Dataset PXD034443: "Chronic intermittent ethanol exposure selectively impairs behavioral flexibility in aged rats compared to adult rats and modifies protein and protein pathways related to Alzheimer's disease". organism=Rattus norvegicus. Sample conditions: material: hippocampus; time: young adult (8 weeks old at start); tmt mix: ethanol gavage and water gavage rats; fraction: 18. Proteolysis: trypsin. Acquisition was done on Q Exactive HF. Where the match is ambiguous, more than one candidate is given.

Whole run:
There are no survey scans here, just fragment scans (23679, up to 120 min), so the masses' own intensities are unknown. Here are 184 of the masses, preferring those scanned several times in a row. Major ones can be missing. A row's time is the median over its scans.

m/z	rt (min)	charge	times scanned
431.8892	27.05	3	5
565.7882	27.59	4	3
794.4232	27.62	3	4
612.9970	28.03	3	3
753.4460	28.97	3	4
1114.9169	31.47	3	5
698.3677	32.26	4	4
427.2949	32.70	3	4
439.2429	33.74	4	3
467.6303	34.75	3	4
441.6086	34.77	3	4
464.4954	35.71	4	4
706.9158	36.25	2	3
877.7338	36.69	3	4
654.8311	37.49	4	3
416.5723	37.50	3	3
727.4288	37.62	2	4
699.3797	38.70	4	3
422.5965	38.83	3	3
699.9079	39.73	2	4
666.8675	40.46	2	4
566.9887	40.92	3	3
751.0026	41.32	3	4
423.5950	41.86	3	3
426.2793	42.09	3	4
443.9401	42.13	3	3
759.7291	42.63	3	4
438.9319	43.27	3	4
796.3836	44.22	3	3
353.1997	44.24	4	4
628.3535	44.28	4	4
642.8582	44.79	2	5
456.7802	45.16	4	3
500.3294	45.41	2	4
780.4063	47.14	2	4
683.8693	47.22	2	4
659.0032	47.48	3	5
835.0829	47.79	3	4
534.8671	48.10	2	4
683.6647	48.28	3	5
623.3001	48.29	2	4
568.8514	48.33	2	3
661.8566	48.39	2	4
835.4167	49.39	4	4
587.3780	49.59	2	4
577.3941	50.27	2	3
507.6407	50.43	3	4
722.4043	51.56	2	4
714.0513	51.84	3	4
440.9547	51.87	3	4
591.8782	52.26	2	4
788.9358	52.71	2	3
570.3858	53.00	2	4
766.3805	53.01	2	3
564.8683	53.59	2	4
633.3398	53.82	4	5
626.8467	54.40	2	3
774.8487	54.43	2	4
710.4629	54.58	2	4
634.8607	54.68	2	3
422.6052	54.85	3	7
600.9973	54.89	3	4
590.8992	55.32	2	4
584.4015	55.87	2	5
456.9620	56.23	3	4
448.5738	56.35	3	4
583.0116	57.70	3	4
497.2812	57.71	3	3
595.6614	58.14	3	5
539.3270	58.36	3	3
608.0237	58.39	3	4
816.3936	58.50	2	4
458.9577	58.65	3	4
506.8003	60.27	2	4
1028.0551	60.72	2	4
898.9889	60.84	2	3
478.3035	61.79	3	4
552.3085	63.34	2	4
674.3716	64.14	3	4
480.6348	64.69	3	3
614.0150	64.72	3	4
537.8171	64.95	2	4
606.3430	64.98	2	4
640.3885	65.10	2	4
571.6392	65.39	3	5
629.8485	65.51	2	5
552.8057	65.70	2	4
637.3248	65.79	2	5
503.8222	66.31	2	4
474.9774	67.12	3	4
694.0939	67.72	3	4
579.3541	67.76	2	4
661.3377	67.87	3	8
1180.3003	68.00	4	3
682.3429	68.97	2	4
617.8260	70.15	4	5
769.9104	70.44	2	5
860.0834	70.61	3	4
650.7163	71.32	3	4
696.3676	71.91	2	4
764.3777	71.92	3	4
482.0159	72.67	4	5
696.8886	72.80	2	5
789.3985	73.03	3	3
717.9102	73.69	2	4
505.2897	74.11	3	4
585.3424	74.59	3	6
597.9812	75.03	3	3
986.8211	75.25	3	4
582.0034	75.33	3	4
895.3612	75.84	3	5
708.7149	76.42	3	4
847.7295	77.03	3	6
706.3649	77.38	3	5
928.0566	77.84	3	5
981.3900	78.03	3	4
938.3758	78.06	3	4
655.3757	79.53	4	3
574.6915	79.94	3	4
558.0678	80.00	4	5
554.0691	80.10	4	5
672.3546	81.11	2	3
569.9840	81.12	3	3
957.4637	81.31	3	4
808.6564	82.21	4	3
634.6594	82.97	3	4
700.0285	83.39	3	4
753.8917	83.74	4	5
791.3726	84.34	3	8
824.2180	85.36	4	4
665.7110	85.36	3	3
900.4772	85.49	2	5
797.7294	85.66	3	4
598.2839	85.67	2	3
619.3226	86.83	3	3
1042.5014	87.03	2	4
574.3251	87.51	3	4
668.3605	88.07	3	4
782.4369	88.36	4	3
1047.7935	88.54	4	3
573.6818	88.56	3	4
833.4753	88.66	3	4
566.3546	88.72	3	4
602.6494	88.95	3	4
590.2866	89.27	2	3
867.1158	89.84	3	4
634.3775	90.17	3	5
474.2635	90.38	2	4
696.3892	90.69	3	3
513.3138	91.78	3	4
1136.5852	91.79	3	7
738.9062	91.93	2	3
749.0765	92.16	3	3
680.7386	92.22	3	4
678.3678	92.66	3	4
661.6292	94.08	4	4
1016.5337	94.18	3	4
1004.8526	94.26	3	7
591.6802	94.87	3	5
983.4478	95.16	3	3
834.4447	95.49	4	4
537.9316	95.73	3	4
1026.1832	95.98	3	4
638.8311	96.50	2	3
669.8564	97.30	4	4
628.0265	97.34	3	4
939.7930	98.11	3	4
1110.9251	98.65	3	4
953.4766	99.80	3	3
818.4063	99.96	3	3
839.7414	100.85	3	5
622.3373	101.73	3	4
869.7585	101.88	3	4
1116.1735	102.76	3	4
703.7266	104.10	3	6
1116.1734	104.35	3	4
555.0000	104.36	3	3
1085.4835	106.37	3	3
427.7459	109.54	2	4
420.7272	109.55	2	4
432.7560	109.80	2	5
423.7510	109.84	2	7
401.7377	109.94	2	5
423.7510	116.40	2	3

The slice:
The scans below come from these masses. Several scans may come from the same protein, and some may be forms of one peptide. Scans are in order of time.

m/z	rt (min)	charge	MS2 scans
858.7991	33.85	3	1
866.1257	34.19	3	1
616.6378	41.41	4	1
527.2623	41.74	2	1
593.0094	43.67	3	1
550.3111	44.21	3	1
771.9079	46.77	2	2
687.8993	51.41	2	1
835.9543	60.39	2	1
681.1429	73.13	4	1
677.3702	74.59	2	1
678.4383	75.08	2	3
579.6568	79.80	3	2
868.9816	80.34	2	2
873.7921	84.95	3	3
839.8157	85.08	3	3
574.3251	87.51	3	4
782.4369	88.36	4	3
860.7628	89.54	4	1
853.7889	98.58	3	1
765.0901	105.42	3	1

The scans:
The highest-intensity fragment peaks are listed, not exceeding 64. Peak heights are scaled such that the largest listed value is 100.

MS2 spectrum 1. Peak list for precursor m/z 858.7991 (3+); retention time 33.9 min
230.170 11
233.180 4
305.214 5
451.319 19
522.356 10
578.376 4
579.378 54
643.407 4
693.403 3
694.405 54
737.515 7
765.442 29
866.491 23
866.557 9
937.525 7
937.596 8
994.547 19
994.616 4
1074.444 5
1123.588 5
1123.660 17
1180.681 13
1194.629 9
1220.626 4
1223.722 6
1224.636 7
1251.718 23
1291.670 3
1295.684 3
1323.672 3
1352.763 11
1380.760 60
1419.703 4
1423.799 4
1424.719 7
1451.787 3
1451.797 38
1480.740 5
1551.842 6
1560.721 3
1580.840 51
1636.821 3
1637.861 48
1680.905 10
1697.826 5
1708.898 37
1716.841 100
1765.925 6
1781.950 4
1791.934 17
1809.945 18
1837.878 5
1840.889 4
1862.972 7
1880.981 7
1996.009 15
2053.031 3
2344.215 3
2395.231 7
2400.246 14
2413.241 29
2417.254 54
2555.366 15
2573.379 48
Match: [TMTpro]-K[TMTpro]EAGEGAEAEGATADGAK[TMTpro]
Confidence: 99%
What each peak is:
451.319	y1
522.356	y2
579.378	y3
694.405	y4
765.442	y5
866.491	y6
937.525	y7
994.547	y8
1123.588	y9
1194.629	y10
1323.672	y11
1837.878	y17
737.515	b1
866.557	b2
937.596	b3
994.616	b4
1123.660	b5
1180.681	b6
1251.718	b7
1380.760	b8
1451.797	b9
1580.840	b10
1637.861	b11
1708.898	b12
1809.945	b13
1880.981	b14
1996.009	b15
2053.031	b16
1791.934	b13-H2O
1862.972	b14-H2O
1223.722	a7
1352.763	a8
1423.799	a9
1680.905	a12
1781.950	a13
305.214	intact tag

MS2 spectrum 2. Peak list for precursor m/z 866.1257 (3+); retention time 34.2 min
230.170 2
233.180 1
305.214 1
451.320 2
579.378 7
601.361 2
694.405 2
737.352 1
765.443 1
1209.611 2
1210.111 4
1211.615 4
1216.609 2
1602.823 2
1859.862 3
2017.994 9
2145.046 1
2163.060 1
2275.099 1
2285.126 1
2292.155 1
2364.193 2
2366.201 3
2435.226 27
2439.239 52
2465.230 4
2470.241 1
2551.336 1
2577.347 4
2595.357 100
Match: [TMTpro]-K[TMTpro]EAGEGAEAEGATADGAK[TMTpro] + a sodium ion in place of a proton (+21.982 Da) (site open)
Confidence: 40%
What each peak is:
451.320	y1
579.378	y3
694.405	y4
765.443	y5
1216.609	y10
737.352	y13++
1859.862	y17
1602.823	b10
2017.994	b15
305.214	intact tag

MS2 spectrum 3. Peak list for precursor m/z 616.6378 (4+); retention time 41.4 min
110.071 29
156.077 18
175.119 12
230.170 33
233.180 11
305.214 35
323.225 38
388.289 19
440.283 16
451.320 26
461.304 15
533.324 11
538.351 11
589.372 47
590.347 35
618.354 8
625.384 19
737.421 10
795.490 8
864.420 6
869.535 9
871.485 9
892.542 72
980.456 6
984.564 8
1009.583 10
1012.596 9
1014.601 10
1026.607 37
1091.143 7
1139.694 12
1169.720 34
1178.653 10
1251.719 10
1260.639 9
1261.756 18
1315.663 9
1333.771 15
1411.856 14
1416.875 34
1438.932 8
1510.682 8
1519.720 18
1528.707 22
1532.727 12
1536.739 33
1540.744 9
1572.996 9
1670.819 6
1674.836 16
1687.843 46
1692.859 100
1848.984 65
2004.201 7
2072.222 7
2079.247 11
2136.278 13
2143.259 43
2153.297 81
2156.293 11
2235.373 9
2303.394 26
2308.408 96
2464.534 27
Match: [TMTpro]-K[TMTpro]SSDIK[TMTpro]PGLSSK[TMTpro]
Confidence: 90%
What each peak is:
451.320	y1
538.351	y2
625.384	y3
795.490	y5
892.542	y6
1026.607	b4
1139.694	b5
1009.583	b4-NH3
305.214	intact tag

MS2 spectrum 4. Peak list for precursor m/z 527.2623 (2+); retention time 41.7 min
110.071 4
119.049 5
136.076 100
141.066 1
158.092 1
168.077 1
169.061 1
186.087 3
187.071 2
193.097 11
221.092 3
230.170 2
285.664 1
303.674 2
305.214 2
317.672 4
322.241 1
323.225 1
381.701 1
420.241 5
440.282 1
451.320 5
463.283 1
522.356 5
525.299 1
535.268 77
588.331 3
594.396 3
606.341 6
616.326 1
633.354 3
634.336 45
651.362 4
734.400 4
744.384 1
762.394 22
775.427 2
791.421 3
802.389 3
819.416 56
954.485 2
Match: unknown

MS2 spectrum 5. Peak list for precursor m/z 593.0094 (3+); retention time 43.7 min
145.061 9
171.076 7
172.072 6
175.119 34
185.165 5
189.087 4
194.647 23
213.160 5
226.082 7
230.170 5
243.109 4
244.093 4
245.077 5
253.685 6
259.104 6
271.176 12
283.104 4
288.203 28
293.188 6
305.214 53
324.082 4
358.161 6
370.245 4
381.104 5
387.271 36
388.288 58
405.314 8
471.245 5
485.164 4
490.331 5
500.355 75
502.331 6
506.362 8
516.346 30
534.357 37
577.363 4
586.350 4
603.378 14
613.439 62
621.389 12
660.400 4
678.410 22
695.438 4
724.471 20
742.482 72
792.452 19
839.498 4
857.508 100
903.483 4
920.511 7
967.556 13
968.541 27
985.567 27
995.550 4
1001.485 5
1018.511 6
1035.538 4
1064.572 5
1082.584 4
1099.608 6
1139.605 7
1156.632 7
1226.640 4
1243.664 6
Match: K[TMTpro]TSGNQDEILVIR
Confidence: 85%
Alternatives: [TMTpro]-KTSGNQDEILVIR - 15%
What each peak is, taking the likeliest candidate:
175.119	y1
288.203	y2
387.271	y3
500.355	y4
613.439	y5
742.482	y6
857.508	y7
985.567	y8
1099.608	y9
1156.632	y10
1243.664	y11
534.357	b2
621.389	b3
678.410	b4
792.452	b5
920.511	b6
1035.538	b7
271.176	y2-NH3
370.245	y3-NH3
724.471	y6-H2O
839.498	y7-H2O
967.556	y8-H2O
968.541	y8-NH3
1082.584	y9-NH3
1139.605	y10-NH3
1226.640	y11-NH3
516.346	b2-H2O
603.378	b3-H2O
660.400	b4-H2O
903.483	b6-NH3
1018.511	b7-NH3
405.314	a1
506.362	a2
145.061	int. SG
171.076	int. TS-H2O
172.072	int. GN
185.165	int. LV-CO
189.087	int. TS
213.160	int. LV
243.109	int. NQ
244.093	int. QD
245.077	int. DE
259.104	int. SGN
358.161	int. DEI
471.245	int. DEIL
305.214	intact tag

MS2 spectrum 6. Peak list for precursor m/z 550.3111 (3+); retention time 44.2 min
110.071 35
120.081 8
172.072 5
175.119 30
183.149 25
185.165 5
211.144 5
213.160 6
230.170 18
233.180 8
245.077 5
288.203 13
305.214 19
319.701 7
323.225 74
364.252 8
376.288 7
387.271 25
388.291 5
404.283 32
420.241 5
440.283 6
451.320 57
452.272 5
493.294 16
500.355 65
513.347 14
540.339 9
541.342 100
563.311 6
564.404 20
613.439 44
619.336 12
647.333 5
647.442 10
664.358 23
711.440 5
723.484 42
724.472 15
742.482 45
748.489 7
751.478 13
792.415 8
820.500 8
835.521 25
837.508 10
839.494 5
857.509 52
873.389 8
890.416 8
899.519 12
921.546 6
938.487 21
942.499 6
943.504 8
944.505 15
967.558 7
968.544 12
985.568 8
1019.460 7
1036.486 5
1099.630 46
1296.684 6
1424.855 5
Against scan 5, the neutral mass is about 128.09 Da lighter. The peaks in common include that scan's y1, y2, y3, y4, y5, y6, y7 and y8. Shifted by that mass: scan 5's b3 to 493.294 (b2 here), b5 to 664.358 (b4 here), b6 to 792.415 (b5 here).
Match: [TMTpro]-TSGNQDEILVIR
Confidence: 99%
What each peak is:
175.119	y1
288.203	y2
387.271	y3
500.355	y4
613.439	y5
742.482	y6
857.509	y7
985.568	y8
493.294	b2
664.358	b4
792.415	b5
1036.486	b7
724.472	y6-H2O
839.494	y7-H2O
967.558	y8-H2O
968.544	y8-NH3
647.333	b4-NH3
890.416	b6-NH3
1019.460	b7-NH3
305.214	intact tag

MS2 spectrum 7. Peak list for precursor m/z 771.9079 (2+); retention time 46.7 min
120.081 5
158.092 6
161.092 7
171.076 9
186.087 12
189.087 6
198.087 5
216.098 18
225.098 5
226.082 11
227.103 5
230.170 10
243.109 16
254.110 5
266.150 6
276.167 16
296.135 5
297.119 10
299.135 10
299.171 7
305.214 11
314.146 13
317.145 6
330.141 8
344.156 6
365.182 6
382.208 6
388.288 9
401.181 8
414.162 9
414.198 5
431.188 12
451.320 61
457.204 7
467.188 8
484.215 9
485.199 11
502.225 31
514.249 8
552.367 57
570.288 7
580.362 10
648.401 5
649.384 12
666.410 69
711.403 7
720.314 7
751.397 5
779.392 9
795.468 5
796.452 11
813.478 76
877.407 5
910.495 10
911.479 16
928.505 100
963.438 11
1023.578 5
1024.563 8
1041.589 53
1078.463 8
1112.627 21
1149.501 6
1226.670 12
Match: TSQNALDFNTK[TMTpro]
Confidence: 99%
What each peak is:
451.320	y1
552.367	y2
666.410	y3
813.478	y4
928.505	y5
1041.589	y6
1112.627	y7
1226.670	y8
189.087	b2
317.145	b3
431.188	b4
502.225	b5
877.407	b8
648.401	y3-H2O
649.384	y3-NH3
795.468	y4-H2O
796.452	y4-NH3
910.495	y5-H2O
911.479	y5-NH3
1023.578	y6-H2O
1024.563	y6-NH3
171.076	b2-H2O
299.135	b3-H2O
414.162	b4-NH3
484.215	b5-H2O
485.199	b5-NH3
161.092	a2
158.092	int. NA-CO
186.087	int. NA
198.087	int. SQ-H2O
216.098	int. SQ
243.109	int. QN
299.171	int. NAL
314.146	int. QNA
330.141	int. SQN
401.181	int. SQNA
414.198	int. NALD
120.081	imm(F)
305.214	intact tag

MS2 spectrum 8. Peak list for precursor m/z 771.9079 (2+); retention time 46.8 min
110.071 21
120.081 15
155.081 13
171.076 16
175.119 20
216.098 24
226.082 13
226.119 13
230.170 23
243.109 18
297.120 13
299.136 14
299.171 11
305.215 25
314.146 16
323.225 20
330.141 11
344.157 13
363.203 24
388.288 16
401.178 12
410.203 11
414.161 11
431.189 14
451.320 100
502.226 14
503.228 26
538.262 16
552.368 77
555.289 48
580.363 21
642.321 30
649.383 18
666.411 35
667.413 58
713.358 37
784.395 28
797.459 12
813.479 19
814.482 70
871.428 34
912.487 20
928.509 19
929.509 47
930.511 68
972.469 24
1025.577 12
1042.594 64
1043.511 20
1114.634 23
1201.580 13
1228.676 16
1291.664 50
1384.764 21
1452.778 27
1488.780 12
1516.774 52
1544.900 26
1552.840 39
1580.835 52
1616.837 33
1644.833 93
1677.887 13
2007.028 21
Same precursor as scan 7 and at about the same time. Shared peaks include scan 7's b4, b5, y1, y2, y3, y4 and y5.
Match: TSQNALDFNTK[TMTpro]
Confidence: 99%
What each peak is:
451.320	y1
552.368	y2
666.411	y3
813.479	y4
928.509	y5
431.189	b4
502.226	b5
649.383	y3-NH3
171.076	b2-H2O
299.136	b3-H2O
414.161	b4-NH3
120.081	imm(F)
305.215	intact tag

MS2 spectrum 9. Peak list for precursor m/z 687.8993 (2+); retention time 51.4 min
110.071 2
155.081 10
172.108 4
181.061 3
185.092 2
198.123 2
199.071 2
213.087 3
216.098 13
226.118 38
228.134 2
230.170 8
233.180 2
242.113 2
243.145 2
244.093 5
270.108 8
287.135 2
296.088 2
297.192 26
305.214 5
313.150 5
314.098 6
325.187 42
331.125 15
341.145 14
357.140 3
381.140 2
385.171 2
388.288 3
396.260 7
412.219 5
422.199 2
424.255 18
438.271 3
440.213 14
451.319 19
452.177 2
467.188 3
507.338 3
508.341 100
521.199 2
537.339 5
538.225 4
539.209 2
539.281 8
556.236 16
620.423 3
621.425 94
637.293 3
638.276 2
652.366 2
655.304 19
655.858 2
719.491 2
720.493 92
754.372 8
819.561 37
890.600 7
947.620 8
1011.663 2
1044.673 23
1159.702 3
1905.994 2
Match: SQDPGAVVLGK[TMTpro]
Confidence: 99%
What each peak is:
451.319	y1
508.341	y2
621.425	y3
720.493	y4
819.561	y5
890.600	y6
947.620	y7
1044.673	y8
1159.702	y9
216.098	b2
331.125	b3
556.236	b6
655.304	b7
754.372	b8
199.071	b2-NH3
314.098	b3-NH3
467.188	b5-H2O
538.225	b6-H2O
539.209	b6-NH3
637.293	b7-H2O
638.276	b7-NH3
155.081	int. PG
185.092	int. DP-CO
213.087	int. DP
226.118	int. PGA
228.134	int. GAV
244.093	int. QD
270.108	int. DPG
325.187	int. PGAV
341.145	int. QDP
424.255	int. PGAVV
537.339	int. PGAVVL
305.214	intact tag

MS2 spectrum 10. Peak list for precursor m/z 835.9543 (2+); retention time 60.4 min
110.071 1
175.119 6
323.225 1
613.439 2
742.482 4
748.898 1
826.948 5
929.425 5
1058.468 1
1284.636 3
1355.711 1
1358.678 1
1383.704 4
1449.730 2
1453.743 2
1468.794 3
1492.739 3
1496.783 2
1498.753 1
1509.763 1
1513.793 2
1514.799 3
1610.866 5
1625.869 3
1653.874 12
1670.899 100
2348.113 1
Match: [TMTpro]-TSGNQDEILVIR plus a sodium ion in place of a proton (+21.982 Da), site not determined
Confidence: 40%
What each peak is:
175.119	y1
613.439	y5
742.482	y6
929.425	b6
1058.468	b7
1284.636	b9
1383.704	b10
1496.783	b11
1355.711	a10
1468.794	a11
826.948	precursor-H2O++
1670.899	precursor

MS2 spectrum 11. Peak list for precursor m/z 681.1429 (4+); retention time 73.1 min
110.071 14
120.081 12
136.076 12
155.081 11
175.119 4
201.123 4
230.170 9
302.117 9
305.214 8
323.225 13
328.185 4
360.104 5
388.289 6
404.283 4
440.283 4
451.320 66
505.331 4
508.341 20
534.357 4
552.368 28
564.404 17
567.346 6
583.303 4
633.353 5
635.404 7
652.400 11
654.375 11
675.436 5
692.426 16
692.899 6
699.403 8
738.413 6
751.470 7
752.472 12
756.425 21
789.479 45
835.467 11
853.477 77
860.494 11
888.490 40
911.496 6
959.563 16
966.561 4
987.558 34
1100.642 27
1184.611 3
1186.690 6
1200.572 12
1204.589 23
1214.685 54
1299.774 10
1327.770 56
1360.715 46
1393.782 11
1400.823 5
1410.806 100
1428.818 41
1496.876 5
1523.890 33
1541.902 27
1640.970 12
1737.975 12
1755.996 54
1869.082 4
Match: [TMTpro]-VYSPHVLNLTLVDLPGM[Oxidation]TK[TMTpro]
Confidence: 99%
What each peak is:
451.320	y1
552.368	y2
699.403	y3
756.425	y4
853.477	y5
966.561	y6
404.283	b1
567.346	b2
654.375	b3
888.490	b5
987.558	b6
1100.642	b7
1214.685	b8
1327.770	b9
1428.818	b10
1541.902	b11
1640.970	b12
1755.996	b13
1869.082	b14
534.357	y2-H2O
635.404	y3-CH4SO
692.426	y4-CH4SO
738.413	y4-H2O
789.479	y5-CH4SO
835.467	y5-H2O
1410.806	b10-H2O
1523.890	b11-H2O
1737.975	b13-H2O
860.494	a5
959.563	a6
1186.690	a8
1299.774	a9
1400.823	a10
155.081	int. PG
302.117	int. PGM[Oxidation]
328.185	int. LVD
110.071	imm(H)
136.076	imm(Y)
305.214	intact tag

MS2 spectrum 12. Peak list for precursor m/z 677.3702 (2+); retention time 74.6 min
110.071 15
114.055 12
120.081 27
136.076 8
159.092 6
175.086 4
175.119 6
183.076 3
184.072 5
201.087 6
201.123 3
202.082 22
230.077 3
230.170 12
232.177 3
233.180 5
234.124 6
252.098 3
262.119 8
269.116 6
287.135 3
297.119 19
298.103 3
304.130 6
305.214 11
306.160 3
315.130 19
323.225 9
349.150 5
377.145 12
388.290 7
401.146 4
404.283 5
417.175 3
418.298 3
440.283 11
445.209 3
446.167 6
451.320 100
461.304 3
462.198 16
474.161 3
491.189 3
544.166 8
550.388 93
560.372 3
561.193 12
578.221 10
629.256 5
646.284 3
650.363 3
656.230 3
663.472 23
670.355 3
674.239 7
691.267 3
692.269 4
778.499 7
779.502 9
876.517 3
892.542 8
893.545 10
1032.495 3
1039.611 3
Match: [Acetyl]-ASNFNDIVK[TMTpro]
Confidence: 99%
What each peak is:
451.320	y1
550.388	y2
663.472	y3
778.499	y4
892.542	y5
1039.611	y6
114.055	b1
201.087	b2
315.130	b3
462.198	b4
691.267	b6
183.076	b2-H2O
297.119	b3-H2O
298.103	b3-NH3
674.239	b6-NH3
287.135	a3
184.072	int. SN-H2O
202.082	int. SN
230.077	int. ND
234.124	int. NF-CO
262.119	int. NF
349.150	int. SNF
377.145	int. FND
491.189	int. NFND
120.081	imm(F)
305.214	intact tag

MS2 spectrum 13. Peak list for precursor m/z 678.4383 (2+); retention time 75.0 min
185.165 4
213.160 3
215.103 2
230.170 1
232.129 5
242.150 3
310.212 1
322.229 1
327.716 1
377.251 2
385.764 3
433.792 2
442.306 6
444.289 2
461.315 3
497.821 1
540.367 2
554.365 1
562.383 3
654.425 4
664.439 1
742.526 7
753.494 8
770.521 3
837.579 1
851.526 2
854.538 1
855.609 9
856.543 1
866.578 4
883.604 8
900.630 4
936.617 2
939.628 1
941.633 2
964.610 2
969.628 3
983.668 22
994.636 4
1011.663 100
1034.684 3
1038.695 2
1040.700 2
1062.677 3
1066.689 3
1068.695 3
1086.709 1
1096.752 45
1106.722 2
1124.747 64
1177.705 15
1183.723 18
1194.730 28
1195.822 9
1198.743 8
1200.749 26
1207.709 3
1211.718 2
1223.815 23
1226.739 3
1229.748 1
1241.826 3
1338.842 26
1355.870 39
Match: [TMTpro]-RPLVLQLVN
Confidence: 99%
What each peak is:
232.129	y2
461.315	b1
770.521	b4
385.764	b4++
883.604	b5
442.306	b5++
1011.663	b6
1124.747	b7
1223.815	b8
215.103	y2-NH3
654.425	b3-NH3
753.494	b4-NH3
377.251	b4-NH3++
866.578	b5-NH3
433.792	b5-NH3++
994.636	b6-NH3
497.821	b6-NH3++
554.365	b7-NH3++
742.526	a4
855.609	a5
983.668	a6
1096.752	a7
1195.822	a8
1355.870	precursor
185.165	int. LV-CO
213.160	int. LV
242.150	int. LQ
310.212	int. PLV
664.439	int. PLVLQL

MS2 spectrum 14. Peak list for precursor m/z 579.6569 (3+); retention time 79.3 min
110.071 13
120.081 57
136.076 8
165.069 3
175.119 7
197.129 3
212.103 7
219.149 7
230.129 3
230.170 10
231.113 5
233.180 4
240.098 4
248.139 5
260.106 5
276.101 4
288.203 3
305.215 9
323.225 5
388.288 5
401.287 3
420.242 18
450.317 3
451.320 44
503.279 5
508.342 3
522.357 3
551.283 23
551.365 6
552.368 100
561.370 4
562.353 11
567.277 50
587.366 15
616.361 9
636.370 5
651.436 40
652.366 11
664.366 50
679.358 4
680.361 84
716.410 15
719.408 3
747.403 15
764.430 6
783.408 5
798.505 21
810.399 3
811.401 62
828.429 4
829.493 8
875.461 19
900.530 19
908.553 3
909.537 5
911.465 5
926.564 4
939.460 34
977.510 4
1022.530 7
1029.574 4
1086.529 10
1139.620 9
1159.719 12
Match: [TMTpro]-DM[Oxidation]LMQFVTK[TMTpro]
Confidence: 75%
Alternatives: [TMTpro]-DMLM[Oxidation]QFVTK[TMTpro] - 25%
What each peak is, taking the likeliest candidate:
451.320	y1
552.368	y2
651.436	y3
798.505	y4
926.564	y5
420.242	b1
567.277	b2
680.361	b3
811.401	b4
939.460	b5
1086.529	b6
908.553	y5-H2O
909.537	y5-NH3
503.279	b2-CH4SO
616.361	b3-CH4SO
747.403	b4-CH4SO
875.461	b5-CH4SO
1022.530	b6-CH4SO
652.366	a3
783.408	a4
911.465	a5
260.106	int. MQ
120.081	imm(F)
305.215	intact tag

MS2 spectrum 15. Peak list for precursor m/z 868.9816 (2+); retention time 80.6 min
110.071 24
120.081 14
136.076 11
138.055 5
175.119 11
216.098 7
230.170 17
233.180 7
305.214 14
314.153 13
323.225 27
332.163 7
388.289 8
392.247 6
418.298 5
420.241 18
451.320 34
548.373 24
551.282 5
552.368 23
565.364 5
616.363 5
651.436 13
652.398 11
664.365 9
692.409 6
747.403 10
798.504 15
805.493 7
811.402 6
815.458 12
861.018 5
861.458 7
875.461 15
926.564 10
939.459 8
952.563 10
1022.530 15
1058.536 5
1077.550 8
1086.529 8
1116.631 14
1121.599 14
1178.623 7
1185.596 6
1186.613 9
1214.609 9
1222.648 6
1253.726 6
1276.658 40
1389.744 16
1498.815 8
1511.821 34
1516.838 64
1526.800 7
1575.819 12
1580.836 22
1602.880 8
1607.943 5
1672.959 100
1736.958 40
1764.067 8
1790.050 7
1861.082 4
Match: [TMTpro]-DMLM[Oxidation]QFVTK[TMTpro]
Confidence: 99%
What each peak is:
451.320	y1
552.368	y2
651.436	y3
798.504	y4
926.564	y5
420.241	b1
551.282	b2
664.365	b3
811.402	b4
939.459	b5
1086.529	b6
1185.596	b7
1253.726	y8-CH4SO
747.403	b4-CH4SO
875.461	b5-CH4SO
1022.530	b6-CH4SO
1121.599	b7-CH4SO
1222.648	b8-CH4SO
392.247	a1
1058.536	a6
1736.958	precursor
120.081	imm(F)
305.214	intact tag

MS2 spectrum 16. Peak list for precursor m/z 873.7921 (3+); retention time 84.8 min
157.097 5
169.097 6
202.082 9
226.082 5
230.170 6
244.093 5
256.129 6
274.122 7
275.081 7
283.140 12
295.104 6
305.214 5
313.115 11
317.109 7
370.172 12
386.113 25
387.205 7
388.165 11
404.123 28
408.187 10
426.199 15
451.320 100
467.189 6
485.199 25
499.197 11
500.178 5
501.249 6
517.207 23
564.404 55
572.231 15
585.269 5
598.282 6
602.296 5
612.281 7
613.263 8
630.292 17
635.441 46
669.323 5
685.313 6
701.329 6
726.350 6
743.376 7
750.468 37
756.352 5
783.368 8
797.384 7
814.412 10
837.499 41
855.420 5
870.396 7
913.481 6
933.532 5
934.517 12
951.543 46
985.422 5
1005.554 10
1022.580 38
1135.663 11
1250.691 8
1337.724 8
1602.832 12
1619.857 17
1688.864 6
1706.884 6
Match: ENC[Carbamidomethyl]LILAVSPANSDLANSDALK[TMTpro]
Confidence: 99%
What each peak is:
451.320	y1
564.404	y2
635.441	y3
750.468	y4
837.499	y5
951.543	y6
1022.580	y7
1135.663	y8
1250.691	y9
1337.724	y10
1619.857	y13
1706.884	y14
244.093	b2
404.123	b3
517.207	b4
630.292	b5
743.376	b6
814.412	b7
913.481	b8
933.532	y6-H2O
934.517	y6-NH3
1005.554	y7-NH3
1602.832	y13-NH3
1688.864	y14-H2O
226.082	b2-H2O
386.113	b3-H2O
499.197	b4-H2O
500.178	b4-NH3
612.281	b5-H2O
613.263	b5-NH3
726.350	b6-NH3
797.384	b7-NH3
602.296	a5
169.097	int. PA
202.082	int. NS
256.129	int. SPA
274.122	int. C[Carbamidomethyl]L
275.081	int. NC[Carbamidomethyl]
283.140	int. PAN
317.109	int. NSD
370.172	int. SPAN
387.205	int. C[Carbamidomethyl]LI
388.165	int. NC[Carbamidomethyl]L
485.199	int. PANSD
501.249	int. NC[Carbamidomethyl]LI
598.282	int. PANSDL
305.214	intact tag

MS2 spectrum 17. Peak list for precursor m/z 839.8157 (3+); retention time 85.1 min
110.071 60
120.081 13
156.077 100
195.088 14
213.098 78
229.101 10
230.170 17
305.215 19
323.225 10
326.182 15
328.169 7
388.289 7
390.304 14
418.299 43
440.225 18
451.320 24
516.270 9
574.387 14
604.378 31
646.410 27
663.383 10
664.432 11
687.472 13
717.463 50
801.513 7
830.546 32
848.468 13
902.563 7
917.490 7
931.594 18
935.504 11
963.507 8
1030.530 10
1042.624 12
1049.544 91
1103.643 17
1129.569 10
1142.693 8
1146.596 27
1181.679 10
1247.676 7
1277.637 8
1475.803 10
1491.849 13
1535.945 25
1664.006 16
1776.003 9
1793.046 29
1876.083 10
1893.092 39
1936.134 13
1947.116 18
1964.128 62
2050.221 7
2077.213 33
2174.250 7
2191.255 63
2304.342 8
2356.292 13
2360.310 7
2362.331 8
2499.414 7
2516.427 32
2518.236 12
Match: [TMTpro]-IWILTGDK[TMTpro]QETAINIGH
Confidence: 99%
What each peak is:
156.077	y1
213.098	y2
326.182	y3
440.225	y4
418.299	b1
604.378	b2
717.463	b3
830.546	b4
931.594	b5
1103.643	b7
1535.945	b8
1664.006	b9
1793.046	b10
1181.679	b16++
195.088	y2-H2O
1876.083	b11-H2O
1947.116	b12-H2O
2174.250	b14-H2O
390.304	a1
110.071	imm(H)
305.215	intact tag

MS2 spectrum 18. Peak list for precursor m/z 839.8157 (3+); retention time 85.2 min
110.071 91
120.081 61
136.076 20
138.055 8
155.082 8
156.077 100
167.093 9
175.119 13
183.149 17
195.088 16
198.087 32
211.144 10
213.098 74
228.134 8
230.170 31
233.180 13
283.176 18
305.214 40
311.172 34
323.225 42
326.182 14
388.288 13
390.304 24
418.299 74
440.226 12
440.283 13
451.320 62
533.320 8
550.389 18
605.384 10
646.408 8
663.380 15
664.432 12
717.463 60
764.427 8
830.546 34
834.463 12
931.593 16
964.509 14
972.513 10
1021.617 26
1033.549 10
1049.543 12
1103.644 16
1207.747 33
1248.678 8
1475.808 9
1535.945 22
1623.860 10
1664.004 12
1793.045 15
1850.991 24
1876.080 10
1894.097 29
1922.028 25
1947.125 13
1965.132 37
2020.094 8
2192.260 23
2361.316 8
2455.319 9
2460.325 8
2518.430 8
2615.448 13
Same precursor as scan 17 and at about the same time. Shared peaks include that scan's b7, b8, b9, b10, y1, y2, y3 and y4.
Match: [TMTpro]-IWILTGDK[TMTpro]QETAINIGH
Confidence: 99%
What each peak is:
156.077	y1
213.098	y2
326.182	y3
440.226	y4
418.299	b1
717.463	b3
830.546	b4
931.593	b5
1103.644	b7
1535.945	b8
1664.004	b9
1793.045	b10
1894.097	b11
1965.132	b12
2192.260	b14
195.088	y2-H2O
1876.080	b11-H2O
1947.125	b12-H2O
390.304	a1
228.134	int. IN
110.071	imm(H)
305.214	intact tag

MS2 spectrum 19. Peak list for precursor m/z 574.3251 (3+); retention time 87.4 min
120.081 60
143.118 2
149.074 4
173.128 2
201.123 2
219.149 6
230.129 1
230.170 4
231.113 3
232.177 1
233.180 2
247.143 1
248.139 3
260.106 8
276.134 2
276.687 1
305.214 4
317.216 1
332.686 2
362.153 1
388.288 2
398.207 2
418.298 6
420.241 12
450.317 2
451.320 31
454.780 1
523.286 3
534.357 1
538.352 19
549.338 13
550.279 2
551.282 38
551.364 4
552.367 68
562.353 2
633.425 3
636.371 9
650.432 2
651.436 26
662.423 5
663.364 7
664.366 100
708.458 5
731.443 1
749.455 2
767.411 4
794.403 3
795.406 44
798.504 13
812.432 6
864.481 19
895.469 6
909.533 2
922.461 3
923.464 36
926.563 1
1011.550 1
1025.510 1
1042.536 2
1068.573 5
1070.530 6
Against scan 15, the neutral mass is about 16.00 Da lighter. Recurring here: that scan's b1, b2, b3, y1, y2, y3, y4 and y5. Moved by the same mass: scan 15's b4 to 795.406, b5 to 923.464, b6 to 1070.530.
Match: [TMTpro]-DMLMQFVTK[TMTpro]
Confidence: 99%
What each peak is:
451.320	y1
552.367	y2
276.687	y2++
651.436	y3
798.504	y4
926.563	y5
420.241	b1
551.282	b2
664.366	b3
795.406	b4
923.464	b5
1070.530	b6
534.357	y2-H2O
633.425	y3-H2O
317.216	y3-H2O++
909.533	y5-NH3
454.780	y5-H2O++
523.286	a2
636.371	a3
767.411	a4
895.469	a5
1042.536	a6
173.128	int. VT-CO
201.123	int. VT
219.149	int. FV-CO
247.143	int. FV
248.139	int. QF-CO
260.106	int. MQ
276.134	int. QF
120.081	imm(F)
305.214	intact tag

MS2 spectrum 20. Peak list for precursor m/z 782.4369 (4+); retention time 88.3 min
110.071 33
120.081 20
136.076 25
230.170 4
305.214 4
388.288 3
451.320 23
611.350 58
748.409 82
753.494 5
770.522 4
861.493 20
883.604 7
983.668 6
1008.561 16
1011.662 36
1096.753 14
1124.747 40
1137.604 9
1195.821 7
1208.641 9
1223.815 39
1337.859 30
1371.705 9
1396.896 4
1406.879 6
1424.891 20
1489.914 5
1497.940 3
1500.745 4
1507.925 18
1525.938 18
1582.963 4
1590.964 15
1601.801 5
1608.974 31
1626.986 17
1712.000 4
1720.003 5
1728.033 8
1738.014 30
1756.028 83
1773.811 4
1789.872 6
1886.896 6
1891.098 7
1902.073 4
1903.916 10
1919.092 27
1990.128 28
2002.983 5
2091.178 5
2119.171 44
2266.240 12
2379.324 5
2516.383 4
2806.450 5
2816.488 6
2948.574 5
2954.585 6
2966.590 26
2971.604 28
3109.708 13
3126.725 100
Relative to scan 13, the neutral mass is about 1770.86 Da heavier. Recurring here: scan 13's b4, b5, b6, b7 and b8. Shifted by that mass: that scan's y2 to 2002.983 (y14 here).
Match: [TMTpro]-RPLVLQLVNSTTEYAEFLHC[Carbamidomethyl]K[TMTpro]
Confidence: 99%
What each peak is:
451.320	y1
611.350	y2
748.409	y3
861.493	y4
1008.561	y5
1137.604	y6
1208.641	y7
1371.705	y8
1500.745	y9
1601.801	y10
1789.872	y12
1903.916	y13
2002.983	y14
770.522	b4
883.604	b5
1011.662	b6
1124.747	b7
1223.815	b8
1337.859	b9
1424.891	b10
1525.938	b11
1626.986	b12
1756.028	b13
1919.092	b14
1990.128	b15
2119.171	b16
2266.240	b17
2379.324	b18
2516.383	b19
1886.896	y13-NH3
753.494	b4-NH3
1406.879	b10-H2O
1507.925	b11-H2O
1608.974	b12-H2O
1738.014	b13-H2O
1902.073	b14-NH3
983.668	a6
1096.753	a7
1195.821	a8
1396.896	a10
1497.940	a11
1728.033	a13
1891.098	a14
2091.178	a16
3126.725	precursor
110.071	imm(H)
120.081	imm(F)
136.076	imm(Y)
305.214	intact tag

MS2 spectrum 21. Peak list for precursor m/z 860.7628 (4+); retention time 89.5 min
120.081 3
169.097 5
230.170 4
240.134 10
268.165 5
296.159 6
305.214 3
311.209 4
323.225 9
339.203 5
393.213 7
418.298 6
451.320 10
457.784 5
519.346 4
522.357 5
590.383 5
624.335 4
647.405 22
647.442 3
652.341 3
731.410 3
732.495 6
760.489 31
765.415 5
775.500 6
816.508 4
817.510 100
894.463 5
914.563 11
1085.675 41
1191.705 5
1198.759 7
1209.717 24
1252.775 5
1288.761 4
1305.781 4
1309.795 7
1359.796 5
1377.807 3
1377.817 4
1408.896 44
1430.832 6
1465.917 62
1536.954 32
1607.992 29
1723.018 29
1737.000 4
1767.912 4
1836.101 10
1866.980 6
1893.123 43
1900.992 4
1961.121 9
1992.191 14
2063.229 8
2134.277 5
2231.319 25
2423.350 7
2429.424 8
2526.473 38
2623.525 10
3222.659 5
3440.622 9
Match: [TMTpro]-LTAGLGPPPTPAAVGLDAAGPLLPGRPQVK[TMTpro]
Confidence: 99%
What each peak is:
451.320	y1
775.500	y4
311.209	y5+++
1085.675	y7
1198.759	y8
1408.896	y10
1465.917	y11
1536.954	y12
1607.992	y13
1723.018	y14
1836.101	y15
1893.123	y16
1992.191	y17
2063.229	y18
2134.277	y19
2231.319	y20
2429.424	y22
2526.473	y23
2623.525	y24
418.298	b1
519.346	b2
590.383	b3
647.405	b4
760.489	b5
817.510	b6
914.563	b7
1209.717	b10
1377.807	b12
1191.705	b10-H2O
1288.761	b11-H2O
1359.796	b12-H2O
1430.832	b13-H2O
732.495	a5
169.097	int. PA
240.134	int. PAA
268.165	int. LGP
296.159	int. PPT
339.203	int. PAAV
393.213	int. PPPT
305.214	intact tag

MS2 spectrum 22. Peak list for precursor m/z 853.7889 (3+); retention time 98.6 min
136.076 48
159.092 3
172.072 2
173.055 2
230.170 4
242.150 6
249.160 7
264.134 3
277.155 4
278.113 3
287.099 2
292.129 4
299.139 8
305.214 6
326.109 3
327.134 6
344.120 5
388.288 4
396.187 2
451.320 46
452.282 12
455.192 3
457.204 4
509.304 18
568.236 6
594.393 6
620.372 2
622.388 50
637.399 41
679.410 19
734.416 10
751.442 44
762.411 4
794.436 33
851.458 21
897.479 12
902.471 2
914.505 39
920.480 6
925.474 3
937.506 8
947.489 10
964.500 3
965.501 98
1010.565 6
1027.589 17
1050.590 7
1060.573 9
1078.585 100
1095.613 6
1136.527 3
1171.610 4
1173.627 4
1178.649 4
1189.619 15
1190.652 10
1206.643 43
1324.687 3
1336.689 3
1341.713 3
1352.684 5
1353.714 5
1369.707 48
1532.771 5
Match: [TMTpro]-FGIGDGNLQYYLYNWK[TMTpro]
Confidence: 99%
What each peak is:
451.320	y1
637.399	y2
751.442	y3
914.505	y4
1027.589	y5
1190.652	y6
1353.714	y7
452.282	b1
509.304	b2
622.388	b3
679.410	b4
794.436	b5
851.458	b6
965.501	b7
1078.585	b8
1206.643	b9
1369.707	b10
1532.771	b11
620.372	y2-NH3
734.416	y3-NH3
897.479	y4-NH3
1010.565	y5-NH3
1173.627	y6-NH3
1336.689	y7-NH3
947.489	b7-H2O
1060.573	b8-H2O
1189.619	b9-NH3
1352.684	b10-NH3
594.393	a3
937.506	a7
1050.590	a8
1178.649	a9
1341.713	a10
172.072	int. GN
173.055	int. GD
242.150	int. LQ
249.160	int. YL-CO
264.134	int. QY-CO
277.155	int. YL
278.113	int. YN
287.099	int. DGN
292.129	int. QY
299.139	int. YY-CO
327.134	int. YY
344.120	int. GDGN
455.192	int. QYY
136.076	imm(Y)
159.092	imm(W)
305.214	intact tag

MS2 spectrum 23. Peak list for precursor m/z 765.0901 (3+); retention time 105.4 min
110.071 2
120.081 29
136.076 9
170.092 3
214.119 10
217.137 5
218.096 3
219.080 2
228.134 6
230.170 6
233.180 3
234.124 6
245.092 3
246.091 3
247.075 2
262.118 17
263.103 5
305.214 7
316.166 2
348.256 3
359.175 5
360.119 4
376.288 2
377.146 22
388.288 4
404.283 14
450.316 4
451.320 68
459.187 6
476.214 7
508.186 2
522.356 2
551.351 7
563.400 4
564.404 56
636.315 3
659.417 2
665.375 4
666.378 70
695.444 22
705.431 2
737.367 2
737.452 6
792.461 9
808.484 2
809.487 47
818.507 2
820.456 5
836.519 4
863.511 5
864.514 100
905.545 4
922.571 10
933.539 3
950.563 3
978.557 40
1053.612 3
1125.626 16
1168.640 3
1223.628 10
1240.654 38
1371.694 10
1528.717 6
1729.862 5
Match: [TMTpro]-VFDVVNFDMINMLK[TMTpro]
Confidence: 99%
What each peak is:
451.320	y1
564.404	y2
695.444	y3
809.487	y4
922.571	y5
1053.612	y6
1168.640	y7
404.283	b1
551.351	b2
666.378	b3
864.514	b5
978.557	b6
1125.626	b7
1240.654	b8
1371.694	b9
1729.862	b12
792.461	y4-NH3
905.545	y5-NH3
1223.628	b8-NH3
376.288	a1
836.519	a5
950.563	a6
214.119	int. VN
218.096	int. NM-CO
219.080	int. DM-CO
228.134	int. IN
234.124	int. NF-CO
246.091	int. NM
247.075	int. DM
262.118	int. NF
263.103	int. FD
359.175	int. MIN
377.146	int. NFD
476.214	int. VNFD
508.186	int. NFDM
120.081	imm(F)
305.214	intact tag

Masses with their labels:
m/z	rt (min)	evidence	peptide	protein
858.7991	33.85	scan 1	[TMTpro]-K[TMTpro]EAGEGAEAEGATADGAK[TMTpro]	Marcks
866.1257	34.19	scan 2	[TMTpro]-K[TMTpro]EAGEGAEAEGATADGAK[TMTpro] plus a sodium ion in place of a proton (+21.982 Da), site not determined (only a guess)	Marcks, if the peptide is right
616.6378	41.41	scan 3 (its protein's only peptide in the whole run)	[TMTpro]-K[TMTpro]SSDIK[TMTpro]PGLSSK[TMTpro]	Nufip2 (rests on one peptide)
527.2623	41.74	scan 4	not assigned	-
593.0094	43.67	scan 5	K[TMTpro]TSGNQDEILVIR (site uncertain)	Dnm1
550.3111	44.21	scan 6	[TMTpro]-TSGNQDEILVIR	Dnm1
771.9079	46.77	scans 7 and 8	TSQNALDFNTK[TMTpro]	Atp8a1
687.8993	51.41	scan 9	SQDPGAVVLGK[TMTpro]	Atp8a1
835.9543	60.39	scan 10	[TMTpro]-TSGNQDEILVIR + a sodium ion in place of a proton (+21.982 Da) (site open) (only a guess)	Dnm1, if the peptide is right
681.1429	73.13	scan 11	[TMTpro]-VYSPHVLNLTLVDLPGM[Oxidation]TK[TMTpro]	Dnm1
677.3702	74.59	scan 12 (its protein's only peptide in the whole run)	[Acetyl]-ASNFNDIVK[TMTpro]	Dok6 (rests on one peptide)
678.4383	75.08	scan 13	[TMTpro]-RPLVLQLVN	Dnm1
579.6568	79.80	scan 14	[TMTpro]-DM[Oxidation]LMQFVTK[TMTpro] (site uncertain)	Dnm1
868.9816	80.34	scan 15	[TMTpro]-DMLM[Oxidation]QFVTK[TMTpro]	Dnm1
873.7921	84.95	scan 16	ENC[Carbamidomethyl]LILAVSPANSDLANSDALK[TMTpro]	Dnm1
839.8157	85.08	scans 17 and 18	[TMTpro]-IWILTGDK[TMTpro]QETAINIGH	Atp8a1
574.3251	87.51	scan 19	[TMTpro]-DMLMQFVTK[TMTpro]	Dnm1
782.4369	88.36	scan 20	[TMTpro]-RPLVLQLVNSTTEYAEFLHC[Carbamidomethyl]K[TMTpro]	Dnm1
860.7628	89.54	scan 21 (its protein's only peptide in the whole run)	[TMTpro]-LTAGLGPPPTPAAVGLDAAGPLLPGRPQVK[TMTpro]	Cpd (rests on one peptide)
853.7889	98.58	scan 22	[TMTpro]-FGIGDGNLQYYLYNWK[TMTpro]	Nmt1
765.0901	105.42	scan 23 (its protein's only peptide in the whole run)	[TMTpro]-VFDVVNFDMINMLK[TMTpro]	Ppwd1 (rests on one peptide)

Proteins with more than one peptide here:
- Scans 5, 6, 11, 13, 14, 15, 16, 19 and 20: 7 peptides of Dynamin-1 (Dnm1, P21575). These scans cover residues 67-87, 124-142, 158-188 and 510-522 of its 864 residues. Scan 10 may belong here too.
- Scans 7, 8, 9, 17 and 18: 3 peptides of Phospholipid-transporting ATPase (Atp8a1, A6JDA0). These scans cover residues 666-682, 853-863 and 1015-1025 of its 1088 residues.